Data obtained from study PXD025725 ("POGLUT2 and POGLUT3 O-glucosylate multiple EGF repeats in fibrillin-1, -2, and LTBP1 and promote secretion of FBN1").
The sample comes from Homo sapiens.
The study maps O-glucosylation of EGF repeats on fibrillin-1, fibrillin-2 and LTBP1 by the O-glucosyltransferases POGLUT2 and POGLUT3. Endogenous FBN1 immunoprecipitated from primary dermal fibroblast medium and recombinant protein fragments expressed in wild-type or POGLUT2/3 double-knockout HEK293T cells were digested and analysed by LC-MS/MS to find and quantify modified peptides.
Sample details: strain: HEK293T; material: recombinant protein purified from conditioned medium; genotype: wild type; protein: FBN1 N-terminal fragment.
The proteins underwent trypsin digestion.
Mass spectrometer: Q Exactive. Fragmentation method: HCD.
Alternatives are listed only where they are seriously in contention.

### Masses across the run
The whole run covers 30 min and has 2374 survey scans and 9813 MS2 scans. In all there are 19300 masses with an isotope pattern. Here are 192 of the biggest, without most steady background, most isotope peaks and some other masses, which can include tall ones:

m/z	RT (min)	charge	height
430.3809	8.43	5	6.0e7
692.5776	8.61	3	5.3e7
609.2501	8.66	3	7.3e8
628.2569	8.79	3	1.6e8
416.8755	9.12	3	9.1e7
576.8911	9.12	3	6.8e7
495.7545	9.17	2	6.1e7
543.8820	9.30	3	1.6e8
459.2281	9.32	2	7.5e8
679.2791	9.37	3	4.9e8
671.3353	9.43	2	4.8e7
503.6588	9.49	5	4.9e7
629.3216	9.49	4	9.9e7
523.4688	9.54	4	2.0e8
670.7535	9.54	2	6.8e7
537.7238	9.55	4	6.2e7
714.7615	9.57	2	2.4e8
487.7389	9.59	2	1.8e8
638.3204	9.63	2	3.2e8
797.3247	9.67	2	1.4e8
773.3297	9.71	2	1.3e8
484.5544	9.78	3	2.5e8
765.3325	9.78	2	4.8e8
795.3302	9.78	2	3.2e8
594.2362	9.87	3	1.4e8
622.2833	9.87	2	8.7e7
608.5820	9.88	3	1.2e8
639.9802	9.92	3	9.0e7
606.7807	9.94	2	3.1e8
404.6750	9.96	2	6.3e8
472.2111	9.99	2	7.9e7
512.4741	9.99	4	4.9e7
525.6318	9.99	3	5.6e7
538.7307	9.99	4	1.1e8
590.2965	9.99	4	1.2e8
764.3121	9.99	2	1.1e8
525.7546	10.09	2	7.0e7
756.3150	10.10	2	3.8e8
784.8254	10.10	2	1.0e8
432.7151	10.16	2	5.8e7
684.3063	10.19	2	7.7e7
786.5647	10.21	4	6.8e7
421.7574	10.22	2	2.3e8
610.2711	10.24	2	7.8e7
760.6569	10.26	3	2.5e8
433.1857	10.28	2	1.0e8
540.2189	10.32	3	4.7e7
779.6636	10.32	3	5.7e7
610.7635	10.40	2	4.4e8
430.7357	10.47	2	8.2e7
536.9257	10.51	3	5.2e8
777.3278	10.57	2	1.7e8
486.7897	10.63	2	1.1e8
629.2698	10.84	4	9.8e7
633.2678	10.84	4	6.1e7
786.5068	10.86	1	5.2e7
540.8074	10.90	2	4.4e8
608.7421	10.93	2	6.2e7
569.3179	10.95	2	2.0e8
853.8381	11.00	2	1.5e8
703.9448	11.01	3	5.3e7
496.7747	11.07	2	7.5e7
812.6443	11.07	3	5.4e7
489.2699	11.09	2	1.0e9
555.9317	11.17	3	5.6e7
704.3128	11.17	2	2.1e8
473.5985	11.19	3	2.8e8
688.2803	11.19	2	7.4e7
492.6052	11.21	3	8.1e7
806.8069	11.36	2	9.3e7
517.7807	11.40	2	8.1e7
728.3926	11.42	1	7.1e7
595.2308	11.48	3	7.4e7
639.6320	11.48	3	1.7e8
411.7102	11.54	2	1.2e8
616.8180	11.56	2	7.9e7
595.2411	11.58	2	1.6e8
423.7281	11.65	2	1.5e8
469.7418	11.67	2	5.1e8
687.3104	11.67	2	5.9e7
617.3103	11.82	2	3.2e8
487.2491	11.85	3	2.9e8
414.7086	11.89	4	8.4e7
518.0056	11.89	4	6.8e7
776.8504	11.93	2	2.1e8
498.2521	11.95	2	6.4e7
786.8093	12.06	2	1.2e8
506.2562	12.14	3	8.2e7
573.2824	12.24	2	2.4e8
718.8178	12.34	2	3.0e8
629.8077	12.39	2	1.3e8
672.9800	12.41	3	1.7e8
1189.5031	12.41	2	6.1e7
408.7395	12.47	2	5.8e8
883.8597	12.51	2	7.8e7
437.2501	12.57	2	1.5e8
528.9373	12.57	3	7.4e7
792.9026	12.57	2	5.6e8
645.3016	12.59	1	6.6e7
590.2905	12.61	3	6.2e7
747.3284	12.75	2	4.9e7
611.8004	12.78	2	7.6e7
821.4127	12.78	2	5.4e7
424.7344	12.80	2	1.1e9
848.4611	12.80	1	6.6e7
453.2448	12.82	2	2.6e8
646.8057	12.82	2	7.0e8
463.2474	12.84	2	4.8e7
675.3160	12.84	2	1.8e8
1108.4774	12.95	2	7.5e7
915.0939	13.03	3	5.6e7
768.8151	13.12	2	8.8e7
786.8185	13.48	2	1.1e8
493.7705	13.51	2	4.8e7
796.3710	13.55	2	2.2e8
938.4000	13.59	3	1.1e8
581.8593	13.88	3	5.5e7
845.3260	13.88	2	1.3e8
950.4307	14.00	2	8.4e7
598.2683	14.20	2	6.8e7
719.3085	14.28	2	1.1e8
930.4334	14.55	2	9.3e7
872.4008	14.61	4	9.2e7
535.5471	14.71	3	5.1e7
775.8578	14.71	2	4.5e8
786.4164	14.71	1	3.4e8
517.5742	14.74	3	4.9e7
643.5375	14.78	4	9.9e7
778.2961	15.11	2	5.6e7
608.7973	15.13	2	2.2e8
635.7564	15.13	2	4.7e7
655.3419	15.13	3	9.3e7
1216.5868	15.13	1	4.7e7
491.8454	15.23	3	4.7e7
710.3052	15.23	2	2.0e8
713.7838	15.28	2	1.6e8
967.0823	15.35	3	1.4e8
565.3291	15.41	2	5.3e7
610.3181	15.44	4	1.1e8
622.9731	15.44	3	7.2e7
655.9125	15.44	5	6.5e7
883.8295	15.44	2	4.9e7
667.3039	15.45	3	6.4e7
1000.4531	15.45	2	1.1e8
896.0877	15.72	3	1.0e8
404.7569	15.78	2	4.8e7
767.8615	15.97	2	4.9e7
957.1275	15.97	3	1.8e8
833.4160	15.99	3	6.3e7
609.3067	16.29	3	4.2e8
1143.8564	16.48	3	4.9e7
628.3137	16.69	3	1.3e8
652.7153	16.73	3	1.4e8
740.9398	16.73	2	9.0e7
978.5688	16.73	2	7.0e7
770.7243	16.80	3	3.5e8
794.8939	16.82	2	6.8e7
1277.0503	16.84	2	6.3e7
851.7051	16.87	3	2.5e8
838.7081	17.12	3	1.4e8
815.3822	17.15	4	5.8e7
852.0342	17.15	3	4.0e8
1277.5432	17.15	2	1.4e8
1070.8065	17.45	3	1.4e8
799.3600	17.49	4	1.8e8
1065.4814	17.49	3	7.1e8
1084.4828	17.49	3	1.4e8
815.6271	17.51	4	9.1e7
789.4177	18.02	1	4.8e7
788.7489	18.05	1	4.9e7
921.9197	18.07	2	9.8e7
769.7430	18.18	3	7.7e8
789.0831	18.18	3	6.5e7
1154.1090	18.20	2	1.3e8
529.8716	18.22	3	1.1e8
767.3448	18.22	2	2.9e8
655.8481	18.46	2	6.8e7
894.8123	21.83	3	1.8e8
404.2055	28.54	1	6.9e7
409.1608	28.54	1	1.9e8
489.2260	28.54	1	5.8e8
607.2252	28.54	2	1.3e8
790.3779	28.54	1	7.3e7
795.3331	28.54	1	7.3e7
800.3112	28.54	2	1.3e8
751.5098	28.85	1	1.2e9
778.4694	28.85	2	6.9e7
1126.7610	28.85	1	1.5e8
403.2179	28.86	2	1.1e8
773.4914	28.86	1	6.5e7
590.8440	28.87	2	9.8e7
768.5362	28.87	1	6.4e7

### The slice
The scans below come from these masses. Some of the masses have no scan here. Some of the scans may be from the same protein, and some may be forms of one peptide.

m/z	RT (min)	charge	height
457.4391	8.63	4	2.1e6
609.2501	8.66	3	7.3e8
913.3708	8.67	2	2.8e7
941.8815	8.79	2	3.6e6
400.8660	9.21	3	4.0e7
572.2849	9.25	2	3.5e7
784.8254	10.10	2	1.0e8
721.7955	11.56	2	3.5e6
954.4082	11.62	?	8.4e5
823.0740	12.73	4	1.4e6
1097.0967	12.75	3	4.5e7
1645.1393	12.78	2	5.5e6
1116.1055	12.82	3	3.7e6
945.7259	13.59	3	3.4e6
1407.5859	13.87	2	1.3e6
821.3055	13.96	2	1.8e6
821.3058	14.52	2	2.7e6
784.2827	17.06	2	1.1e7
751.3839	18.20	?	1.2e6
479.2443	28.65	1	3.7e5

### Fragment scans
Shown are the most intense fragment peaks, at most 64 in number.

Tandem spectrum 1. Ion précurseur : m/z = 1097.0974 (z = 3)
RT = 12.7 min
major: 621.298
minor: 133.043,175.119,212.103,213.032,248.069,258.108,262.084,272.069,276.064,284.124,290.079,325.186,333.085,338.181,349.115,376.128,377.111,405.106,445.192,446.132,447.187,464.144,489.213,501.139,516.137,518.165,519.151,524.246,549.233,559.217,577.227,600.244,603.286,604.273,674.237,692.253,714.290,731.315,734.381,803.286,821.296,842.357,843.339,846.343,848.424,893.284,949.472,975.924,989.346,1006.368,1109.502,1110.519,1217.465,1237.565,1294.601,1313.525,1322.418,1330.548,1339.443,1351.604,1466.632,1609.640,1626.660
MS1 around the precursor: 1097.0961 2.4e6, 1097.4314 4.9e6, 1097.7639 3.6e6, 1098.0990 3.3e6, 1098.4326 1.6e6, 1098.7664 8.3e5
Peak assignments: y1 +R 175.119, y2 +Y 338.181, y4 +GE 524.246, y5 +P 621.298, y6 +I 734.381, y7 +N 848.424, y8 +T 949.472, y9 +C[+57.0215] 1109.502, y10 +Q 1237.565, y12 +GG 1351.604, y13 +D 1466.632, y14 +C[+57.0215] 1626.660, y17(2+) +PNI 975.924, b2 +SC[+57.0215] 248.069, b3 +T 349.115, b4 +D 464.144, b5 +I 577.227, b6 +D 692.253, b7 +E 821.296, b11 1339.443, y5-18 603.286, y5-17 604.273, y14-17 1609.640, b4-18 446.132, b5-18 559.217, b6-18 674.237, b7-18 803.286, b11-17 1322.418, a5 549.233, internal-NP 212.103, internal-C[+57.0215]T 262.084, internal-EC[+57.0215]-18 272.069, internal-C[+57.0215]D 276.064, internal-PGE 284.124, internal-EC[+57.0215] 290.079, internal-PNI 325.186, internal-C[+57.0215]DG 333.085, internal-C[+57.0215]TN 376.128, internal-C[+57.0215]TD 377.111, internal-DEC[+57.0215] 405.106, internal-TDID 445.192, internal-PGEY 447.187, internal-C[+57.0215]TNI 489.213, internal-C[+57.0215]EDN 519.151, internal-PNIC[+57.0215]D 600.244, imm C(cam) 133.043
Peptide: SC[+57.0215]TDIDEC[+57.0215]EDNPNIC[+57.0215]DGGQC[+57.0215]TNIPGEYR (very high)

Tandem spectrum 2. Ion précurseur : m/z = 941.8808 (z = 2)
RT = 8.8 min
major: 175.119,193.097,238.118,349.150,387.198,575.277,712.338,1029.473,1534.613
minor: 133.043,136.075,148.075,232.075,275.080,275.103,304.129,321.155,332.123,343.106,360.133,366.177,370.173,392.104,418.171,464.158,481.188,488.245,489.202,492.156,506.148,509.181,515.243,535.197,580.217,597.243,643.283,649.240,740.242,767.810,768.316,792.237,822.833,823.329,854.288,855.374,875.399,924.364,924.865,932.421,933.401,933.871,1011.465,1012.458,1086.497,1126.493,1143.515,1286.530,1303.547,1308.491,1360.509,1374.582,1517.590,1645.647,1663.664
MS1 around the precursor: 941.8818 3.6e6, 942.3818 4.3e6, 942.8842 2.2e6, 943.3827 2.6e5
Peak assignments: y1 +R 175.119, y3 +PD 387.198, y4 +T 488.245, y5 +S 575.277, y6 +H 712.338, y7 +Y 875.399, y8 +G 932.421, y9 +P 1029.473, y9(2+) 515.243, y10 +N 1143.515, y11 +C[+57.0215] 1303.547, y12 +A 1374.582, y13 +C[+57.0215] 1534.613, y13(2+) 767.810, b2 +[+57.0215]-YQ 349.150, b3 +C[+57.0215] 509.181, b4 +A 580.217, b5 +C[+57.0215] 740.242, b6 +N 854.288, b10 1308.491, y3-17 370.173, y9-18 1011.465, y10-17 1126.493, y11-17 1286.530, y13-17 1517.590, y14-17 1645.647, y14-18(2+) 822.833, y14-17(2+) 823.329, b2-17 332.123, b3-17 492.156, a1 193.097, a2 321.155, a3 481.188, internal-C[+57.0215]A 232.075, internal-C[+57.0215]N 275.080, internal-QC[+57.0215]A 360.133, internal-C[+57.0215]AC[+57.0215] 392.104, internal-C[+57.0215]AC[+57.0215]N 506.148, internal-PGYHST 643.283, imm C(cam) 133.043, imm Y 136.075, y13(2+)+i 768.316
Peptide: [+57.0215]-YQC[+57.0215]AC[+57.0215]NPGYHSTPDR (moderate)

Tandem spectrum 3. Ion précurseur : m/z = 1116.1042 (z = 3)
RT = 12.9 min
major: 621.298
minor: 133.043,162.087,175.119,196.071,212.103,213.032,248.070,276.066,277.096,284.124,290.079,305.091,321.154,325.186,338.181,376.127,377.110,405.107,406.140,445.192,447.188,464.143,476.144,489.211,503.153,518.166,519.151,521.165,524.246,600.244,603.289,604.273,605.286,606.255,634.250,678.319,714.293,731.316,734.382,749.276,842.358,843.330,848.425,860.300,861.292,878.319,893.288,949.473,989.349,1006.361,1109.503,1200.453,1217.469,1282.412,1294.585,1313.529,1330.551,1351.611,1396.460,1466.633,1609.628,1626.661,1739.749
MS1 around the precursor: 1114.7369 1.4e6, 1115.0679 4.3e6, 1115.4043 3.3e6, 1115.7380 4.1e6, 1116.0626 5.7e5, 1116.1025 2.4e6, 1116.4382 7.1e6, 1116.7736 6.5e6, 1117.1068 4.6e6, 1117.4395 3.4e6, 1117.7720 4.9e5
Against scan 1, the neutral mass is about 57.02 Da heavier. The peaks in common include that scan's y5, y6, y7, y8, y9, y12, y13 and y14. Shifted by that mass: that scan's b2 to 305.091, b3 to 406.140, b4 to 521.165, b5 to 634.250, b6 to 749.276.
Peak assignments: y1 +R 175.119, y2 +Y 338.181, y4 +GE 524.246, y5 +P 621.298, y6 +I 734.382, y7 +N 848.425, y8 +T 949.473, y9 +C[+57.0215] 1109.503, y11 +GQ 1294.585, y12 +G 1351.611, y13 +D 1466.633, y14 +C[+57.0215] 1626.661, y15 +I 1739.749, b2 +[+57.0215]-SC[+57.0215] 305.091, b3 +T 406.140, b4 +D 521.165, b5 +I 634.250, b6 +D 749.276, b7 +E 878.319, b10 +C[+57.0215]ED 1282.412, b11 +N 1396.460, y2-17 321.154, y5-18 603.289, y5-17 604.273, y14-17 1609.628, b4-18 503.153, a2 277.096, a5 606.255, internal-NP 212.103, internal-C[+57.0215]D-28 248.070, internal-C[+57.0215]D 276.066, internal-PGE 284.124, internal-EC[+57.0215] 290.079, internal-PNI 325.186, internal-C[+57.0215]TN 376.127, internal-C[+57.0215]TD 377.110, internal-DEC[+57.0215] 405.107, internal-TDID 445.192, internal-PGEY 447.188, internal-C[+57.0215]TNI 489.211, internal-C[+57.0215]EDN 519.151, internal-PNIC[+57.0215]D 600.244, imm C(cam) 133.043
Peptide: [+57.0215]-SC[+57.0215]TDIDEC[+57.0215]EDNPNIC[+57.0215]DGGQC[+57.0215]TNIPGEYR (moderate)

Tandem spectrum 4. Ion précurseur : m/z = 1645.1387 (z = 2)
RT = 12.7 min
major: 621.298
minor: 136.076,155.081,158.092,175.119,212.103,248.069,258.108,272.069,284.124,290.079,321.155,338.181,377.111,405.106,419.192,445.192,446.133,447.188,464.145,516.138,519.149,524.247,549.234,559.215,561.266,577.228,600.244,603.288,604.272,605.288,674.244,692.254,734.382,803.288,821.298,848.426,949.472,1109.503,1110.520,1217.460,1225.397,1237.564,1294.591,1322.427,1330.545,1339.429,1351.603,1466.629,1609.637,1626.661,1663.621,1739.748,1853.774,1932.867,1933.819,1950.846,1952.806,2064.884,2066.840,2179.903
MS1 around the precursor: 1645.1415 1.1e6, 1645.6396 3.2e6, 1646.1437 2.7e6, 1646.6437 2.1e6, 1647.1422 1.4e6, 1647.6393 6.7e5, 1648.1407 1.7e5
The same neutral mass as scan 1, in a different charge state and at about the same time. The peaks in common include scan 1's y6, y7, y8, y9, y10, y12, y13 and y14.
Peak assignments: y1 +R 175.119, y2 +Y 338.181, y4 +GE 524.247, y5 +P 621.298, y6 +I 734.382, y7 +N 848.426, y8 +T 949.472, y9 +C[+57.0215] 1109.503, y10 +Q 1237.564, y11 +G 1294.591, y12 +G 1351.603, y13 +D 1466.629, y14 +C[+57.0215] 1626.661, y15 +I 1739.748, y16 +N 1853.774, y17 +P 1950.846, y18 +N 2064.884, y19 +D 2179.903, b2 +SC[+57.0215] 248.069, b4 +TD 464.145, b5 +I 577.228, b6 +D 692.254, b7 +E 821.298, b10 +C[+57.0215]ED 1225.397, b11 +N 1339.429, b14 +PNI 1663.621, y1-17 158.092, y2-17 321.155, y5-18 603.288, y5-17 604.272, y14-17 1609.637, y17-17 1933.819, b4-18 446.133, b5-18 559.215, b6-18 674.244, b7-18 803.288, a5 549.234, internal-PG 155.081, internal-NP 212.103, internal-EC[+57.0215]-18 272.069, internal-PGE 284.124, internal-EC[+57.0215] 290.079, internal-C[+57.0215]TD 377.111, internal-DEC[+57.0215] 405.106, internal-TDID 445.192, internal-PGEY 447.188, internal-C[+57.0215]EDN 519.149, internal-PNIC[+57.0215]D 600.244, imm Y 136.076
Peptide: SC[+57.0215]TDIDEC[+57.0215]EDNPNIC[+57.0215]DGGQC[+57.0215]TNIPGEYR (very high)

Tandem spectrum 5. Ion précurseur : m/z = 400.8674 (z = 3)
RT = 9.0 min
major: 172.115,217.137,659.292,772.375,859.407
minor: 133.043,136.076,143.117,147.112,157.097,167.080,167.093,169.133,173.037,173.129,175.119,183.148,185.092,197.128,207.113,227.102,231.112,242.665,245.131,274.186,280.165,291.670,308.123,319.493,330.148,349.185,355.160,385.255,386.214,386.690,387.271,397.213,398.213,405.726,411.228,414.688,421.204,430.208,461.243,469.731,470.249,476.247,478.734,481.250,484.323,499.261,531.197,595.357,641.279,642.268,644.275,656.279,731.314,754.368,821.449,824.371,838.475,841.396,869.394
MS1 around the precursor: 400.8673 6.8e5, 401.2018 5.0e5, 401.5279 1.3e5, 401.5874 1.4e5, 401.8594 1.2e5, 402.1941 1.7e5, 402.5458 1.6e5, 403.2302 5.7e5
Peak assignments: y1 +K 147.112, y3 +H[+57.0215]G 398.213, y4 +T 499.261, y5 +C[+57.0215] 659.292, y5(2+) 330.148, y6 +L 772.375, y6(2+) 386.690, y7 +S 859.407, y7(2+) 430.208, y8(2+) +P 478.734, y8(3+) 319.493, b2 +MI 245.131, y4-18 481.250, y5-18 641.279, y5-17 642.268, y6-18 754.368, y7-18 841.396, y7-18(2+) 421.204, y8-18(2+) 469.731, a2 217.137, internal-PS-28 157.097, internal-PS-18 167.080, internal-PS 185.092, imm C(cam) 133.043
Peptide: MIPSLC[+57.0215]TH[+57.0215]GK (moderate)

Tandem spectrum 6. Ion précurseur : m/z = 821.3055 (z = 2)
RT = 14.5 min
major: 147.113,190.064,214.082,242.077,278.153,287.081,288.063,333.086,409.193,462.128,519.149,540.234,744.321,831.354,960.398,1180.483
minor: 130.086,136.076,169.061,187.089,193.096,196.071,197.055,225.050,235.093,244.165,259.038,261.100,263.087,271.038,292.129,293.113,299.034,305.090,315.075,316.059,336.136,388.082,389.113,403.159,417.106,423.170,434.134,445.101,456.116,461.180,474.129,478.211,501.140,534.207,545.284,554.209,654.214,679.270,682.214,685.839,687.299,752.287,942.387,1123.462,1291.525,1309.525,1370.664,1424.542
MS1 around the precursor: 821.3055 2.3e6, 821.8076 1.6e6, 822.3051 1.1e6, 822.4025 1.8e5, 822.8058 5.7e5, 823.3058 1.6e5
Peak assignments: y1 +K 147.113, y2 +M 278.153, y3 +M 409.193, y4 +M 540.234, y5 +F 687.299, y6 +G 744.321, y7 +S 831.354, y8 +E 960.398, y9 +Y 1123.462, y10 +G 1180.483, y11 +E 1309.525, y12 +D 1424.542, b2 +[+57.0215]-C[+57.0215]D 333.086, b3 +E 462.128, b4 +G 519.149, b5 +Y 682.214, y1-17 130.086, y8-18 942.387, y11-18 1291.525, b2-18 315.075, b4-18 501.140, a1 190.064, a2 305.090, a3 434.134, a5 654.214, internal-MM-28 235.093, internal-MM 263.087, internal-SGF 292.129, internal-YE 293.113, internal-GFM 336.136, internal-SGFM 423.170, imm Y 136.076
Peptide: [+57.0215]-C[+57.0215]DEGYESGFMMMK (high)

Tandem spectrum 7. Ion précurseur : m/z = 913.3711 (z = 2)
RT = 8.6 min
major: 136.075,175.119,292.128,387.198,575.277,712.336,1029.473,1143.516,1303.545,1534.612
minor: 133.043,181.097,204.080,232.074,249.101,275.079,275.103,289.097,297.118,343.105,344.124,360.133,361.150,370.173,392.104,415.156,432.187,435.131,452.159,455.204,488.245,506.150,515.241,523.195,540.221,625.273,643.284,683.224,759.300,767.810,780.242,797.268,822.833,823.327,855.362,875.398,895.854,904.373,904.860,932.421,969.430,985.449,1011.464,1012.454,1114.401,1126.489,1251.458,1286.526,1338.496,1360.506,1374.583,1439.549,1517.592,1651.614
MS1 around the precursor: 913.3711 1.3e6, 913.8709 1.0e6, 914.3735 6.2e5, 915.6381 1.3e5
Peak assignments: y1 +R 175.119, y3 +PD 387.198, y4 +T 488.245, y5 +S 575.277, y6 +H 712.336, y7 +Y 875.398, y8 +G 932.421, y9 +P 1029.473, y9(2+) 515.241, y10 +N 1143.516, y11 +C[+57.0215] 1303.545, y12 +A 1374.583, y13 +C[+57.0215] 1534.612, y13(2+) 767.810, b2 +YQ 292.128, b3 +C[+57.0215] 452.159, b4 +A 523.195, b5 +C[+57.0215] 683.224, b6 +N 797.268, b9 +PGY 1114.401, b10 +H 1251.458, b11 +S 1338.496, b12 +T 1439.549, b14 +PD 1651.614, y3-17 370.173, y9-18 1011.464, y9-17 1012.454, y10-17 1126.489, y11-17 1286.526, y13-17 1517.592, y13-17(2+) 759.300, y14-18(2+) 822.833, y14-17(2+) 823.327, b2-17 275.103, b3-17 435.131, b6-17 780.242, parent-18(2+) 904.373, parent-17(2+) 904.860, internal-C[+57.0215]A-28 204.080, internal-C[+57.0215]A 232.074, internal-C[+57.0215]N 275.079, internal-QC[+57.0215] 289.097, internal-QC[+57.0215]A 360.133, internal-C[+57.0215]AC[+57.0215] 392.104, internal-NPGY 432.187, internal-PGYH 455.204, internal-C[+57.0215]AC[+57.0215]N 506.150, internal-PGYHST 643.284, imm C(cam) 133.043, imm Y 136.075
Peptide: YQC[+57.0215]AC[+57.0215]NPGYHSTPDR (very high)

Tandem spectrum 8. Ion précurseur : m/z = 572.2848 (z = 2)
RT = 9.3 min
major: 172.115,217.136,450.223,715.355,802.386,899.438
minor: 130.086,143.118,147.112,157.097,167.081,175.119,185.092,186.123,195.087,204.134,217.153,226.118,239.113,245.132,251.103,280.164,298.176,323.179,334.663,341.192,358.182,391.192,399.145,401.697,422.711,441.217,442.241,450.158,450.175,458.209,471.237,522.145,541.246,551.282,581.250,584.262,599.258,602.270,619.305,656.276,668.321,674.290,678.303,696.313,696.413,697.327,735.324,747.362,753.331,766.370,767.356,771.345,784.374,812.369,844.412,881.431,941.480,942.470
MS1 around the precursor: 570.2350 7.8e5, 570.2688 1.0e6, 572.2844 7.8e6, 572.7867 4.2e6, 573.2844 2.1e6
Peak assignments: y1 +K 147.112, y2 +G 204.134, y3 +H 341.192, y4 +T 442.241, y5 +C[+57.0215] 602.270, y6 +L 715.355, y6(2+) 358.182, y7 +S 802.386, y7(2+) 401.697, y8 +P 899.438, y8(2+) 450.223, b2 +MI 245.132, y1-17 130.086, y2-18 186.123, y5-18 584.262, y7-18 784.374, y8-18 881.431, y8-18(2+) 441.217, a2 217.136, internal-PS-28 157.097, internal-PS-18 167.081, internal-PS 185.092, internal-HG 195.087, internal-TH 239.113, internal-IPS-18 280.164, internal-IPS 298.176, internal-C[+57.0215]TH 399.145, internal-PSLC[+57.0215] 458.209, internal-PSLC[+57.0215]TH 696.313
Peptide: MIPSLC[+57.0215]THGK (very high)

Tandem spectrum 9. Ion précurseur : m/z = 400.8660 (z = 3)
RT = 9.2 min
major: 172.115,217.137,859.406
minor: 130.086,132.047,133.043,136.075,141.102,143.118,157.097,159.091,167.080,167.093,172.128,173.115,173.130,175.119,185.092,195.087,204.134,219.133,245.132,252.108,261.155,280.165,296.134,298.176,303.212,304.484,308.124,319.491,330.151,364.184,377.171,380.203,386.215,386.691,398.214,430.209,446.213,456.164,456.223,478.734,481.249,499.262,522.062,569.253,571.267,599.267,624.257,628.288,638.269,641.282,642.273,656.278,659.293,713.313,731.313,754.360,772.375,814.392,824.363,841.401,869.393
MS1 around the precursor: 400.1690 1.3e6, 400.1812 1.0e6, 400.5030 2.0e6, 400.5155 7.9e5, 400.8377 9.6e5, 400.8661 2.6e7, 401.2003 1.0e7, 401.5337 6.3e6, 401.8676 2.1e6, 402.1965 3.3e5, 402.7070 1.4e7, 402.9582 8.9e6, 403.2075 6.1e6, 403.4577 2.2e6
Compared with scan 8, this peptide measures about 57.02 Da heavier. Shared peaks include that scan's b2 and y2. Shifted by that mass, divided by the ion's charge: that scan's y3 to 398.214, y4 to 499.262, y5 to 659.293, y6 to 772.375, y6(2+) to 386.691.
Peak assignments: y2 +GK 204.134, y3 +H[+57.0215] 398.214, y4 +T 499.262, y5 +C[+57.0215] 659.293, y5(2+) 330.151, y6 +L 772.375, y6(2+) 386.691, y7 +S 859.406, y7(2+) 430.209, y8(2+) +P 478.734, y8(3+) 319.491, b2 +MI 245.132, y1-17 130.086, y3-18 380.203, y4-18 481.249, y5-18 641.282, y6-18 754.360, y7-18 841.401, a2 217.137, internal-PS-28 157.097, internal-PS-18 167.080, internal-PS 185.092, internal-H[+57.0215]G 252.108, internal-IPS-18 280.165, internal-TH[+57.0215] 296.134, internal-IPS 298.176, internal-C[+57.0215]TH[+57.0215] 456.164, internal-LC[+57.0215]TH[+57.0215] 569.253, imm C(cam) 133.043
Peptide: MIPSLC[+57.0215]TH[+57.0215]GK (low); or MIPSLC[+57.0215]THGK[+57.0215] (very low)
Too few site-determining ions to place the modification firmly.

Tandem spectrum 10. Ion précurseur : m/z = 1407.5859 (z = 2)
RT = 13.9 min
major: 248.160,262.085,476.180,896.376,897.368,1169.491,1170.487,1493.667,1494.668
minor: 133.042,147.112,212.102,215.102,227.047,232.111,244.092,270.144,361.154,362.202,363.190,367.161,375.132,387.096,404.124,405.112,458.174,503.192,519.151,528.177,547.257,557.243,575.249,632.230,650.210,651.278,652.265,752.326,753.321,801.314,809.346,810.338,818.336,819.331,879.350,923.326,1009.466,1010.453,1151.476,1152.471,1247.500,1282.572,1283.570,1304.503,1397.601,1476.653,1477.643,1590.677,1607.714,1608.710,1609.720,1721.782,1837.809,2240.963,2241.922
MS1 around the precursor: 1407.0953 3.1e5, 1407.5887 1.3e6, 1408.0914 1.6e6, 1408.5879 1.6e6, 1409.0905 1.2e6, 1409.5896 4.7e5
Peak assignments: y1 +K 147.112, y2 +T 248.160, y3 +N 362.202, y5 +C[+57.0215]E 651.278, y6 +T 752.326, y7 +G 809.346, y8 +S 896.376, y9 +L 1009.466, y10 +C[+57.0215] 1169.491, y11 +I 1282.572, y12 +N[+0.9840] 1397.601, y13 +P 1494.668, y14 +N 1608.710, y15 +L 1721.782, b2 +TC[+57.0215] 262.085, b3 +V 361.154, b4 +D 476.180, b5 +V 575.249, b7 +NE 818.336, y8-17 879.350, y10-18 1151.476, y10-17 1152.471, y13-18 1476.653, y13-17 1477.643, y14-18 1590.677, b4-18 458.174, b5-18 557.243, b7-17 801.314, a5 547.257, internal-NP 212.102, internal-VD 215.102, internal-NE 244.092, internal-C[+57.0215]VD 375.132, internal-NEC[+57.0215] 404.124, internal-VNEC[+57.0215] 503.192, internal-NEC[+57.0215]D 519.151, imm C(cam) 133.042, y11+i 1283.570, y14+i 1609.720
Peptide: TC[+57.0215]VDVNEC[+57.0215]DLNPN[+0.9840]IC[+57.0215]LSGTC[+57.0215]ENTK (moderate); or TC[+57.0215]VDVNEC[+57.0215]DLN[+0.9840]PNIC[+57.0215]LSGTC[+57.0215]ENTK (very low)
Too few site-determining ions to place the modification firmly.

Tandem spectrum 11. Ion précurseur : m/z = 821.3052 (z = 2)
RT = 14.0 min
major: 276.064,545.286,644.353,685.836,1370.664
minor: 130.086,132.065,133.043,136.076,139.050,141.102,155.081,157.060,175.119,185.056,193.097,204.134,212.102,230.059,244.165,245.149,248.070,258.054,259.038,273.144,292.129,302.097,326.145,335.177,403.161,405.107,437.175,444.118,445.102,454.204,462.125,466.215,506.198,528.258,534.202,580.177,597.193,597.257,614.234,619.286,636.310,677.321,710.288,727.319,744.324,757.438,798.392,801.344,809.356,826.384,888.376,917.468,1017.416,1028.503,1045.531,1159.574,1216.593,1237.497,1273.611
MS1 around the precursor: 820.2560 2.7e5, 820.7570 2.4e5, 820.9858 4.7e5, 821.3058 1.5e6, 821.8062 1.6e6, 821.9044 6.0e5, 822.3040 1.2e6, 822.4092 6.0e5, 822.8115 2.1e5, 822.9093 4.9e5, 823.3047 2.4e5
Peak assignments: y1 +K[+57.0215] 204.134, y2 +M 335.177, y3 +M 466.215, y4 +M 597.257, y5 +F 744.324, y6 +G 801.344, y7 +S 888.376, y8 +E 1017.416, y10 +GY 1237.497, b2 +C[+57.0215]D 276.064, b3 +E 405.107, b4 +G 462.125, b2-18 258.054, b4-18 444.118, a1 133.043, a2 248.070, internal-SGF 292.129, internal-DEG 302.097, imm Y 136.076
Peptide: C[+57.0215]DEGYESGFMMMK[+57.0215] (low); or C[+57.0215]DEGYESGFMMM[+57.0215]K (very low)
Too few site-determining ions to place the modification firmly.

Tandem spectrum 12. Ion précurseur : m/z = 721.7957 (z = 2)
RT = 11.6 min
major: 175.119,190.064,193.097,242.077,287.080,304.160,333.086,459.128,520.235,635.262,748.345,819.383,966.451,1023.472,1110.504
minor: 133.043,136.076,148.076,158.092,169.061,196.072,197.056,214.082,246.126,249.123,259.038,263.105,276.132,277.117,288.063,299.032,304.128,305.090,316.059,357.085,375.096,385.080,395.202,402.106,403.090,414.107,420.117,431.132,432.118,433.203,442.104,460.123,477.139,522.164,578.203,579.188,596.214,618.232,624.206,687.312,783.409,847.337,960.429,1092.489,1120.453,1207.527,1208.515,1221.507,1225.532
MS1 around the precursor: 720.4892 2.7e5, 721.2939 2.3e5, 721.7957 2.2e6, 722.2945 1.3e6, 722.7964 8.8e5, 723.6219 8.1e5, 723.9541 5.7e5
Peak assignments: y1 +R 175.119, y2 +E 304.160, y3 +E 433.203, y4 +S 520.235, y5 +D 635.262, y6 +L 748.345, y7 +A 819.383, y8 +F 966.451, y9 +G 1023.472, y10 +S 1110.504, y11 +D 1225.532, b2 +[+57.0215]-C[+57.0215]D 333.086, b3 +S 420.117, b4 +G 477.139, b5 +F 624.206, y1-17 158.092, y5-17 618.232, y10-18 1092.489, y11-18 1207.527, y11-17 1208.515, b3-18 402.106, b4-18 459.128, a1 190.064, a2 305.090, a5 596.214, internal-GFA 276.132, imm C(cam) 133.043
Peptide: [+57.0215]-C[+57.0215]DSGFALDSEER (high)

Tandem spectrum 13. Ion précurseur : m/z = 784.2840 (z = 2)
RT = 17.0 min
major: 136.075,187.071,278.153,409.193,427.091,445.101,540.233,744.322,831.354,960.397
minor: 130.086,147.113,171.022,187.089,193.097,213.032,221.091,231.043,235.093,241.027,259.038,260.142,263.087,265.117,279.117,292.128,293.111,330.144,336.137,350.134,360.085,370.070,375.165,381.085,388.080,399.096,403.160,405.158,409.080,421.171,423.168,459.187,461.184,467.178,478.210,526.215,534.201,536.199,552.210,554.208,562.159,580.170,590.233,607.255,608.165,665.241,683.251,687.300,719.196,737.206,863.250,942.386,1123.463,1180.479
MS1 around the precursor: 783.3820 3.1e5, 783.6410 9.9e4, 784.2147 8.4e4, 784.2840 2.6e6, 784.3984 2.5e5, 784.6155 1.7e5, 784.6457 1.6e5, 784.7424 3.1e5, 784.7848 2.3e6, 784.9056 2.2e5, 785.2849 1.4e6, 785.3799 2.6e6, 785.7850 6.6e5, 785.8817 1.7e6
Relative to scan 6, this peptide measures about 74.04 Da lighter. Shared peaks include that scan's y3, y4, y5, y6, y7, y8, y9 and y10. Moved by the same mass: scan 6's b2 to 259.038, b3 to 388.080, b4 to 445.101, b5 to 608.165.
Peak assignments: y1 +K 147.113, y2 +M 278.153, y3 +M 409.193, y4 +M 540.233, y5 +F 687.300, y6 +G 744.322, y7 +S 831.354, y8 +E 960.397, y9 +Y 1123.463, y10 +G 1180.479, b2 +C[+39.9949]D 259.038, b3 +E 388.080, b4 +G 445.101, b5 +Y 608.165, b6 +E 737.206, y1-17 130.086, y2-18 260.142, y8-18 942.386, b2-18 241.027, b3-18 370.070, b4-18 427.091, b6-18 719.196, b8-18 863.250, a2 231.043, a3 360.085, a5 580.170, internal-EG 187.071, internal-GY-28 193.097, internal-GY 221.091, internal-MM-28 235.093, internal-MM 263.087, internal-YE-28 265.117, internal-FM 279.117, internal-SGF 292.128, internal-YE 293.111, internal-GFM 336.137, internal-EGY 350.134, internal-ESGF 421.171, internal-SGFM 423.168, internal-GFMM 467.178, imm Y 136.075
Peptide: C[+39.9949]DEGYESGFMMMK (moderate)

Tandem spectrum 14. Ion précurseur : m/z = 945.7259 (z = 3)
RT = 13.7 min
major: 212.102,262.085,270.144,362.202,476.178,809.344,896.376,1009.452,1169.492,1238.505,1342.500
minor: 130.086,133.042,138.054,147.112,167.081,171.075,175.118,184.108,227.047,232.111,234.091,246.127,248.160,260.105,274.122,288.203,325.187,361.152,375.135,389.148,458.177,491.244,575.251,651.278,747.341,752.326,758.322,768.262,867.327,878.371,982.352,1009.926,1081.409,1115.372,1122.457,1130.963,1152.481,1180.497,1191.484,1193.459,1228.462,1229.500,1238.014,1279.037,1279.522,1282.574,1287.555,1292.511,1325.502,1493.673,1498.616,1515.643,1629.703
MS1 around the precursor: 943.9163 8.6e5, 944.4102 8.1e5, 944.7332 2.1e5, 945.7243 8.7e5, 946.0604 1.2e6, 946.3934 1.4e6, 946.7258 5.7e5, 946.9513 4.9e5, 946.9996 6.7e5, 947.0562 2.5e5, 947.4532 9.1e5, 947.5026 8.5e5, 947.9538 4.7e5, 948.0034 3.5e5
Peak assignments: y1 +K 147.112, y2 +T 248.160, y3 +N 362.202, y4 +E 491.244, y4(2+) 246.127, y5 +C[+57.0215] 651.278, y6 +T 752.326, y7 +G 809.344, y8 +S 896.376, y9 +L 1009.452, y10 +C[+57.0215] 1169.492, y11 +I 1282.574, y13 +PN 1493.673, y13(2+) 747.341, y19(2+) 1130.963, y20(2+) +V 1180.497, y21(2+) +D 1238.014, y22(2+) +V 1287.555, b2 +TC[+57.0215] 262.085, b3 +V 361.152, b4 +D 476.178, b5 +V 575.251, b9 1115.372, b10 +L 1228.462, b11 +N 1342.500, y1-17 130.086, y8-18 878.371, y19-17(2+) 1122.457, y21-17(2+) 1229.500, y22-17(2+) 1279.037, a2 234.091, internal-NP-28 184.108, internal-NP 212.102, internal-C[+57.0215]V-28 232.111, internal-C[+57.0215]V 260.105, internal-IC[+57.0215] 274.122, internal-LNP 325.187, internal-C[+57.0215]VD 375.135, internal-C[+57.0215]DL 389.148, imm C(cam) 133.042, y21(2+)+i 1238.505
Peptide: TC[+57.0215]VDVNEC[+57.0215]DLNPNIC[+57.0215]LSGTC[+57.0215]ENTK plus a sodium ion in place of a proton (+21.982 Da), site not determined (high)

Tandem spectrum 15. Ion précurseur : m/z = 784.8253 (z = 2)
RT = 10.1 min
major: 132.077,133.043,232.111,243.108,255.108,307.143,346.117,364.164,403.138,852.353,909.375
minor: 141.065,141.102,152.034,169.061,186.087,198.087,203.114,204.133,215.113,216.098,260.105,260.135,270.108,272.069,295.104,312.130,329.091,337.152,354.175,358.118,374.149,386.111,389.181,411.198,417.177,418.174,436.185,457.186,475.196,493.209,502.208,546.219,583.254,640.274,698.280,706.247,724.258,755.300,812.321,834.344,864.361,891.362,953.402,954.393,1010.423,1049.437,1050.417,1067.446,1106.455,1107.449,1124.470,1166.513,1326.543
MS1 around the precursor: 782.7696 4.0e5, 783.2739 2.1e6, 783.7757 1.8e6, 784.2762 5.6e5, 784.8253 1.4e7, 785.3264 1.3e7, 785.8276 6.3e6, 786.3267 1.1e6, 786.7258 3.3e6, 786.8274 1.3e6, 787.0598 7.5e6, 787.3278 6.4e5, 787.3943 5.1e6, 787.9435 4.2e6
Peak assignments: y2 +C[+57.0215]K 307.143, y3 +E 436.185, y4 +F 583.254, y5 +D 698.280, y6 +G 755.300, y7 +P 852.353, y8 +T 953.402, y9 +N 1067.446, y10 +V 1166.513, y11 +C[+57.0215] 1326.543, b2 +[+57.0215]-GQ 243.108, b3 +C[+57.0215] 403.138, b4 +V 502.208, y3-18 418.174, y7-18 834.344, y9-18 1049.437, y9-17 1050.417, b3-17 386.111, a2 215.113, internal-PGD 270.108, internal-C[+57.0215]VN 374.149, internal-PGDF 417.177, internal-C[+57.0215]VNT 475.196, internal-PGDFE 546.219, internal-PGDFEC[+57.0215] 706.247, imm C(cam) 133.043
Peptide: [+57.0215]-GQC[+57.0215]VNTPGDFEC[+57.0215]K (moderate)

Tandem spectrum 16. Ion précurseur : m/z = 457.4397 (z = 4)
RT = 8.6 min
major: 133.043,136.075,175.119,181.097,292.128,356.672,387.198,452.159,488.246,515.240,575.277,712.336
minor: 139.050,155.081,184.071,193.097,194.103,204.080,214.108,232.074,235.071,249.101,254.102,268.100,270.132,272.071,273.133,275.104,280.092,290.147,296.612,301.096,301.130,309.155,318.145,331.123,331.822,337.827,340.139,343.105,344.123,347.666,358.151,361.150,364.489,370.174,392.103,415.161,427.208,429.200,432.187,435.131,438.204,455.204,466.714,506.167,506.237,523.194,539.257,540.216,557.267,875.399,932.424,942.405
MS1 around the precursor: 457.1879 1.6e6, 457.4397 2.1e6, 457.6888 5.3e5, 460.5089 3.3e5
Peak assignments: y1 +R 175.119, y2 +D 290.147, y3 +P 387.198, y3(2+) 194.103, y4 +T 488.246, y5 +S 575.277, y6 +H 712.336, y6(2+) 356.672, y7 +Y 875.399, y7(2+) 438.204, y8 +G 932.424, y8(2+) 466.714, y9(2+) +P 515.240, b2 +YQ 292.128, b3 +C[+57.0215] 452.159, b4 +A 523.194, y3-17 370.174, y5-18 557.267, y6-18(2+) 347.666, y7-18(2+) 429.200, y9-18(2+) 506.237, b2-17 275.104, b3-17 435.131, b4-17 506.167, internal-PG 155.081, internal-C[+57.0215]A-28 204.080, internal-C[+57.0215]A 232.074, internal-YH-28 273.133, internal-YH 301.130, internal-PGY 318.145, internal-GYH 358.151, internal-C[+57.0215]AC[+57.0215] 392.103, internal-NPGY 432.187, internal-PGYH 455.204, imm C(cam) 133.043, imm Y 136.075
Peptide: YQC[+57.0215]AC[+57.0215]NPGYHSTPDR with an M+1 precursor (very high)

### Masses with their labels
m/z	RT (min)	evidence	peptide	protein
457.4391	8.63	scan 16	YQC[+57.0215]AC[+57.0215]NPGYHSTPDR with an M+1 precursor	FBN1
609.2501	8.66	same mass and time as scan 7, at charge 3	YQC[+57.0215]AC[+57.0215]NPGYHSTPDR	FBN1
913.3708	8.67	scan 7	YQC[+57.0215]AC[+57.0215]NPGYHSTPDR	FBN1
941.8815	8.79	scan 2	[+57.0215]-YQC[+57.0215]AC[+57.0215]NPGYHSTPDR (uncertain)	FBN1, if the peptide is right
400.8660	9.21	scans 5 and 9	MIPSLC[+57.0215]TH[+57.0215]GK (uncertain)	FBN1, if the peptide is right
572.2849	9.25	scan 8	MIPSLC[+57.0215]THGK	FBN1
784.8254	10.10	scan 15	[+57.0215]-GQC[+57.0215]VNTPGDFEC[+57.0215]K (uncertain)	FBN1, if the peptide is right
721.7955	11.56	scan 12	[+57.0215]-C[+57.0215]DSGFALDSEER	FBN1
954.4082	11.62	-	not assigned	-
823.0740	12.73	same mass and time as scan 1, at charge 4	SC[+57.0215]TDIDEC[+57.0215]EDNPNIC[+57.0215]DGGQC[+57.0215]TNIPGEYR	FBN1
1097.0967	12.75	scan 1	SC[+57.0215]TDIDEC[+57.0215]EDNPNIC[+57.0215]DGGQC[+57.0215]TNIPGEYR	FBN1
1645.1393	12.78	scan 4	SC[+57.0215]TDIDEC[+57.0215]EDNPNIC[+57.0215]DGGQC[+57.0215]TNIPGEYR	FBN1
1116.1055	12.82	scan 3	[+57.0215]-SC[+57.0215]TDIDEC[+57.0215]EDNPNIC[+57.0215]DGGQC[+57.0215]TNIPGEYR (uncertain)	FBN1, if the peptide is right
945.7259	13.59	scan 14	TC[+57.0215]VDVNEC[+57.0215]DLNPNIC[+57.0215]LSGTC[+57.0215]ENTK and a sodium ion in place of a proton (+21.982 Da), position not fixed by the fragments	FBN1
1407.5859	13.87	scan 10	TC[+57.0215]VDVNEC[+57.0215]DLNPN[+0.9840]IC[+57.0215]LSGTC[+57.0215]ENTK (site uncertain)	FBN1
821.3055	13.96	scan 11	C[+57.0215]DEGYESGFMMMK[+57.0215] (only a guess)	FBN1, if the peptide is right
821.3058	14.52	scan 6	[+57.0215]-C[+57.0215]DEGYESGFMMMK	FBN1
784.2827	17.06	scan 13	C[+39.9949]DEGYESGFMMMK (uncertain)	FBN1, if the peptide is right
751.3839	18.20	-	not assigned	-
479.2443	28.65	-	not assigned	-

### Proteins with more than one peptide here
- Scans 1, 4, 6, 7, 8, 10, 12, 14 and 16: 6 peptides of Fibrillin-1 (FBN1, P35555). These scans cover residues 1034-1043, 1055-1066, 1097-1109, 1178-1192, 1235-1262 and 1277-1300 of its 2871 residues. Scans 2, 3, 5, 9, 11, 13 and 15 may belong here too.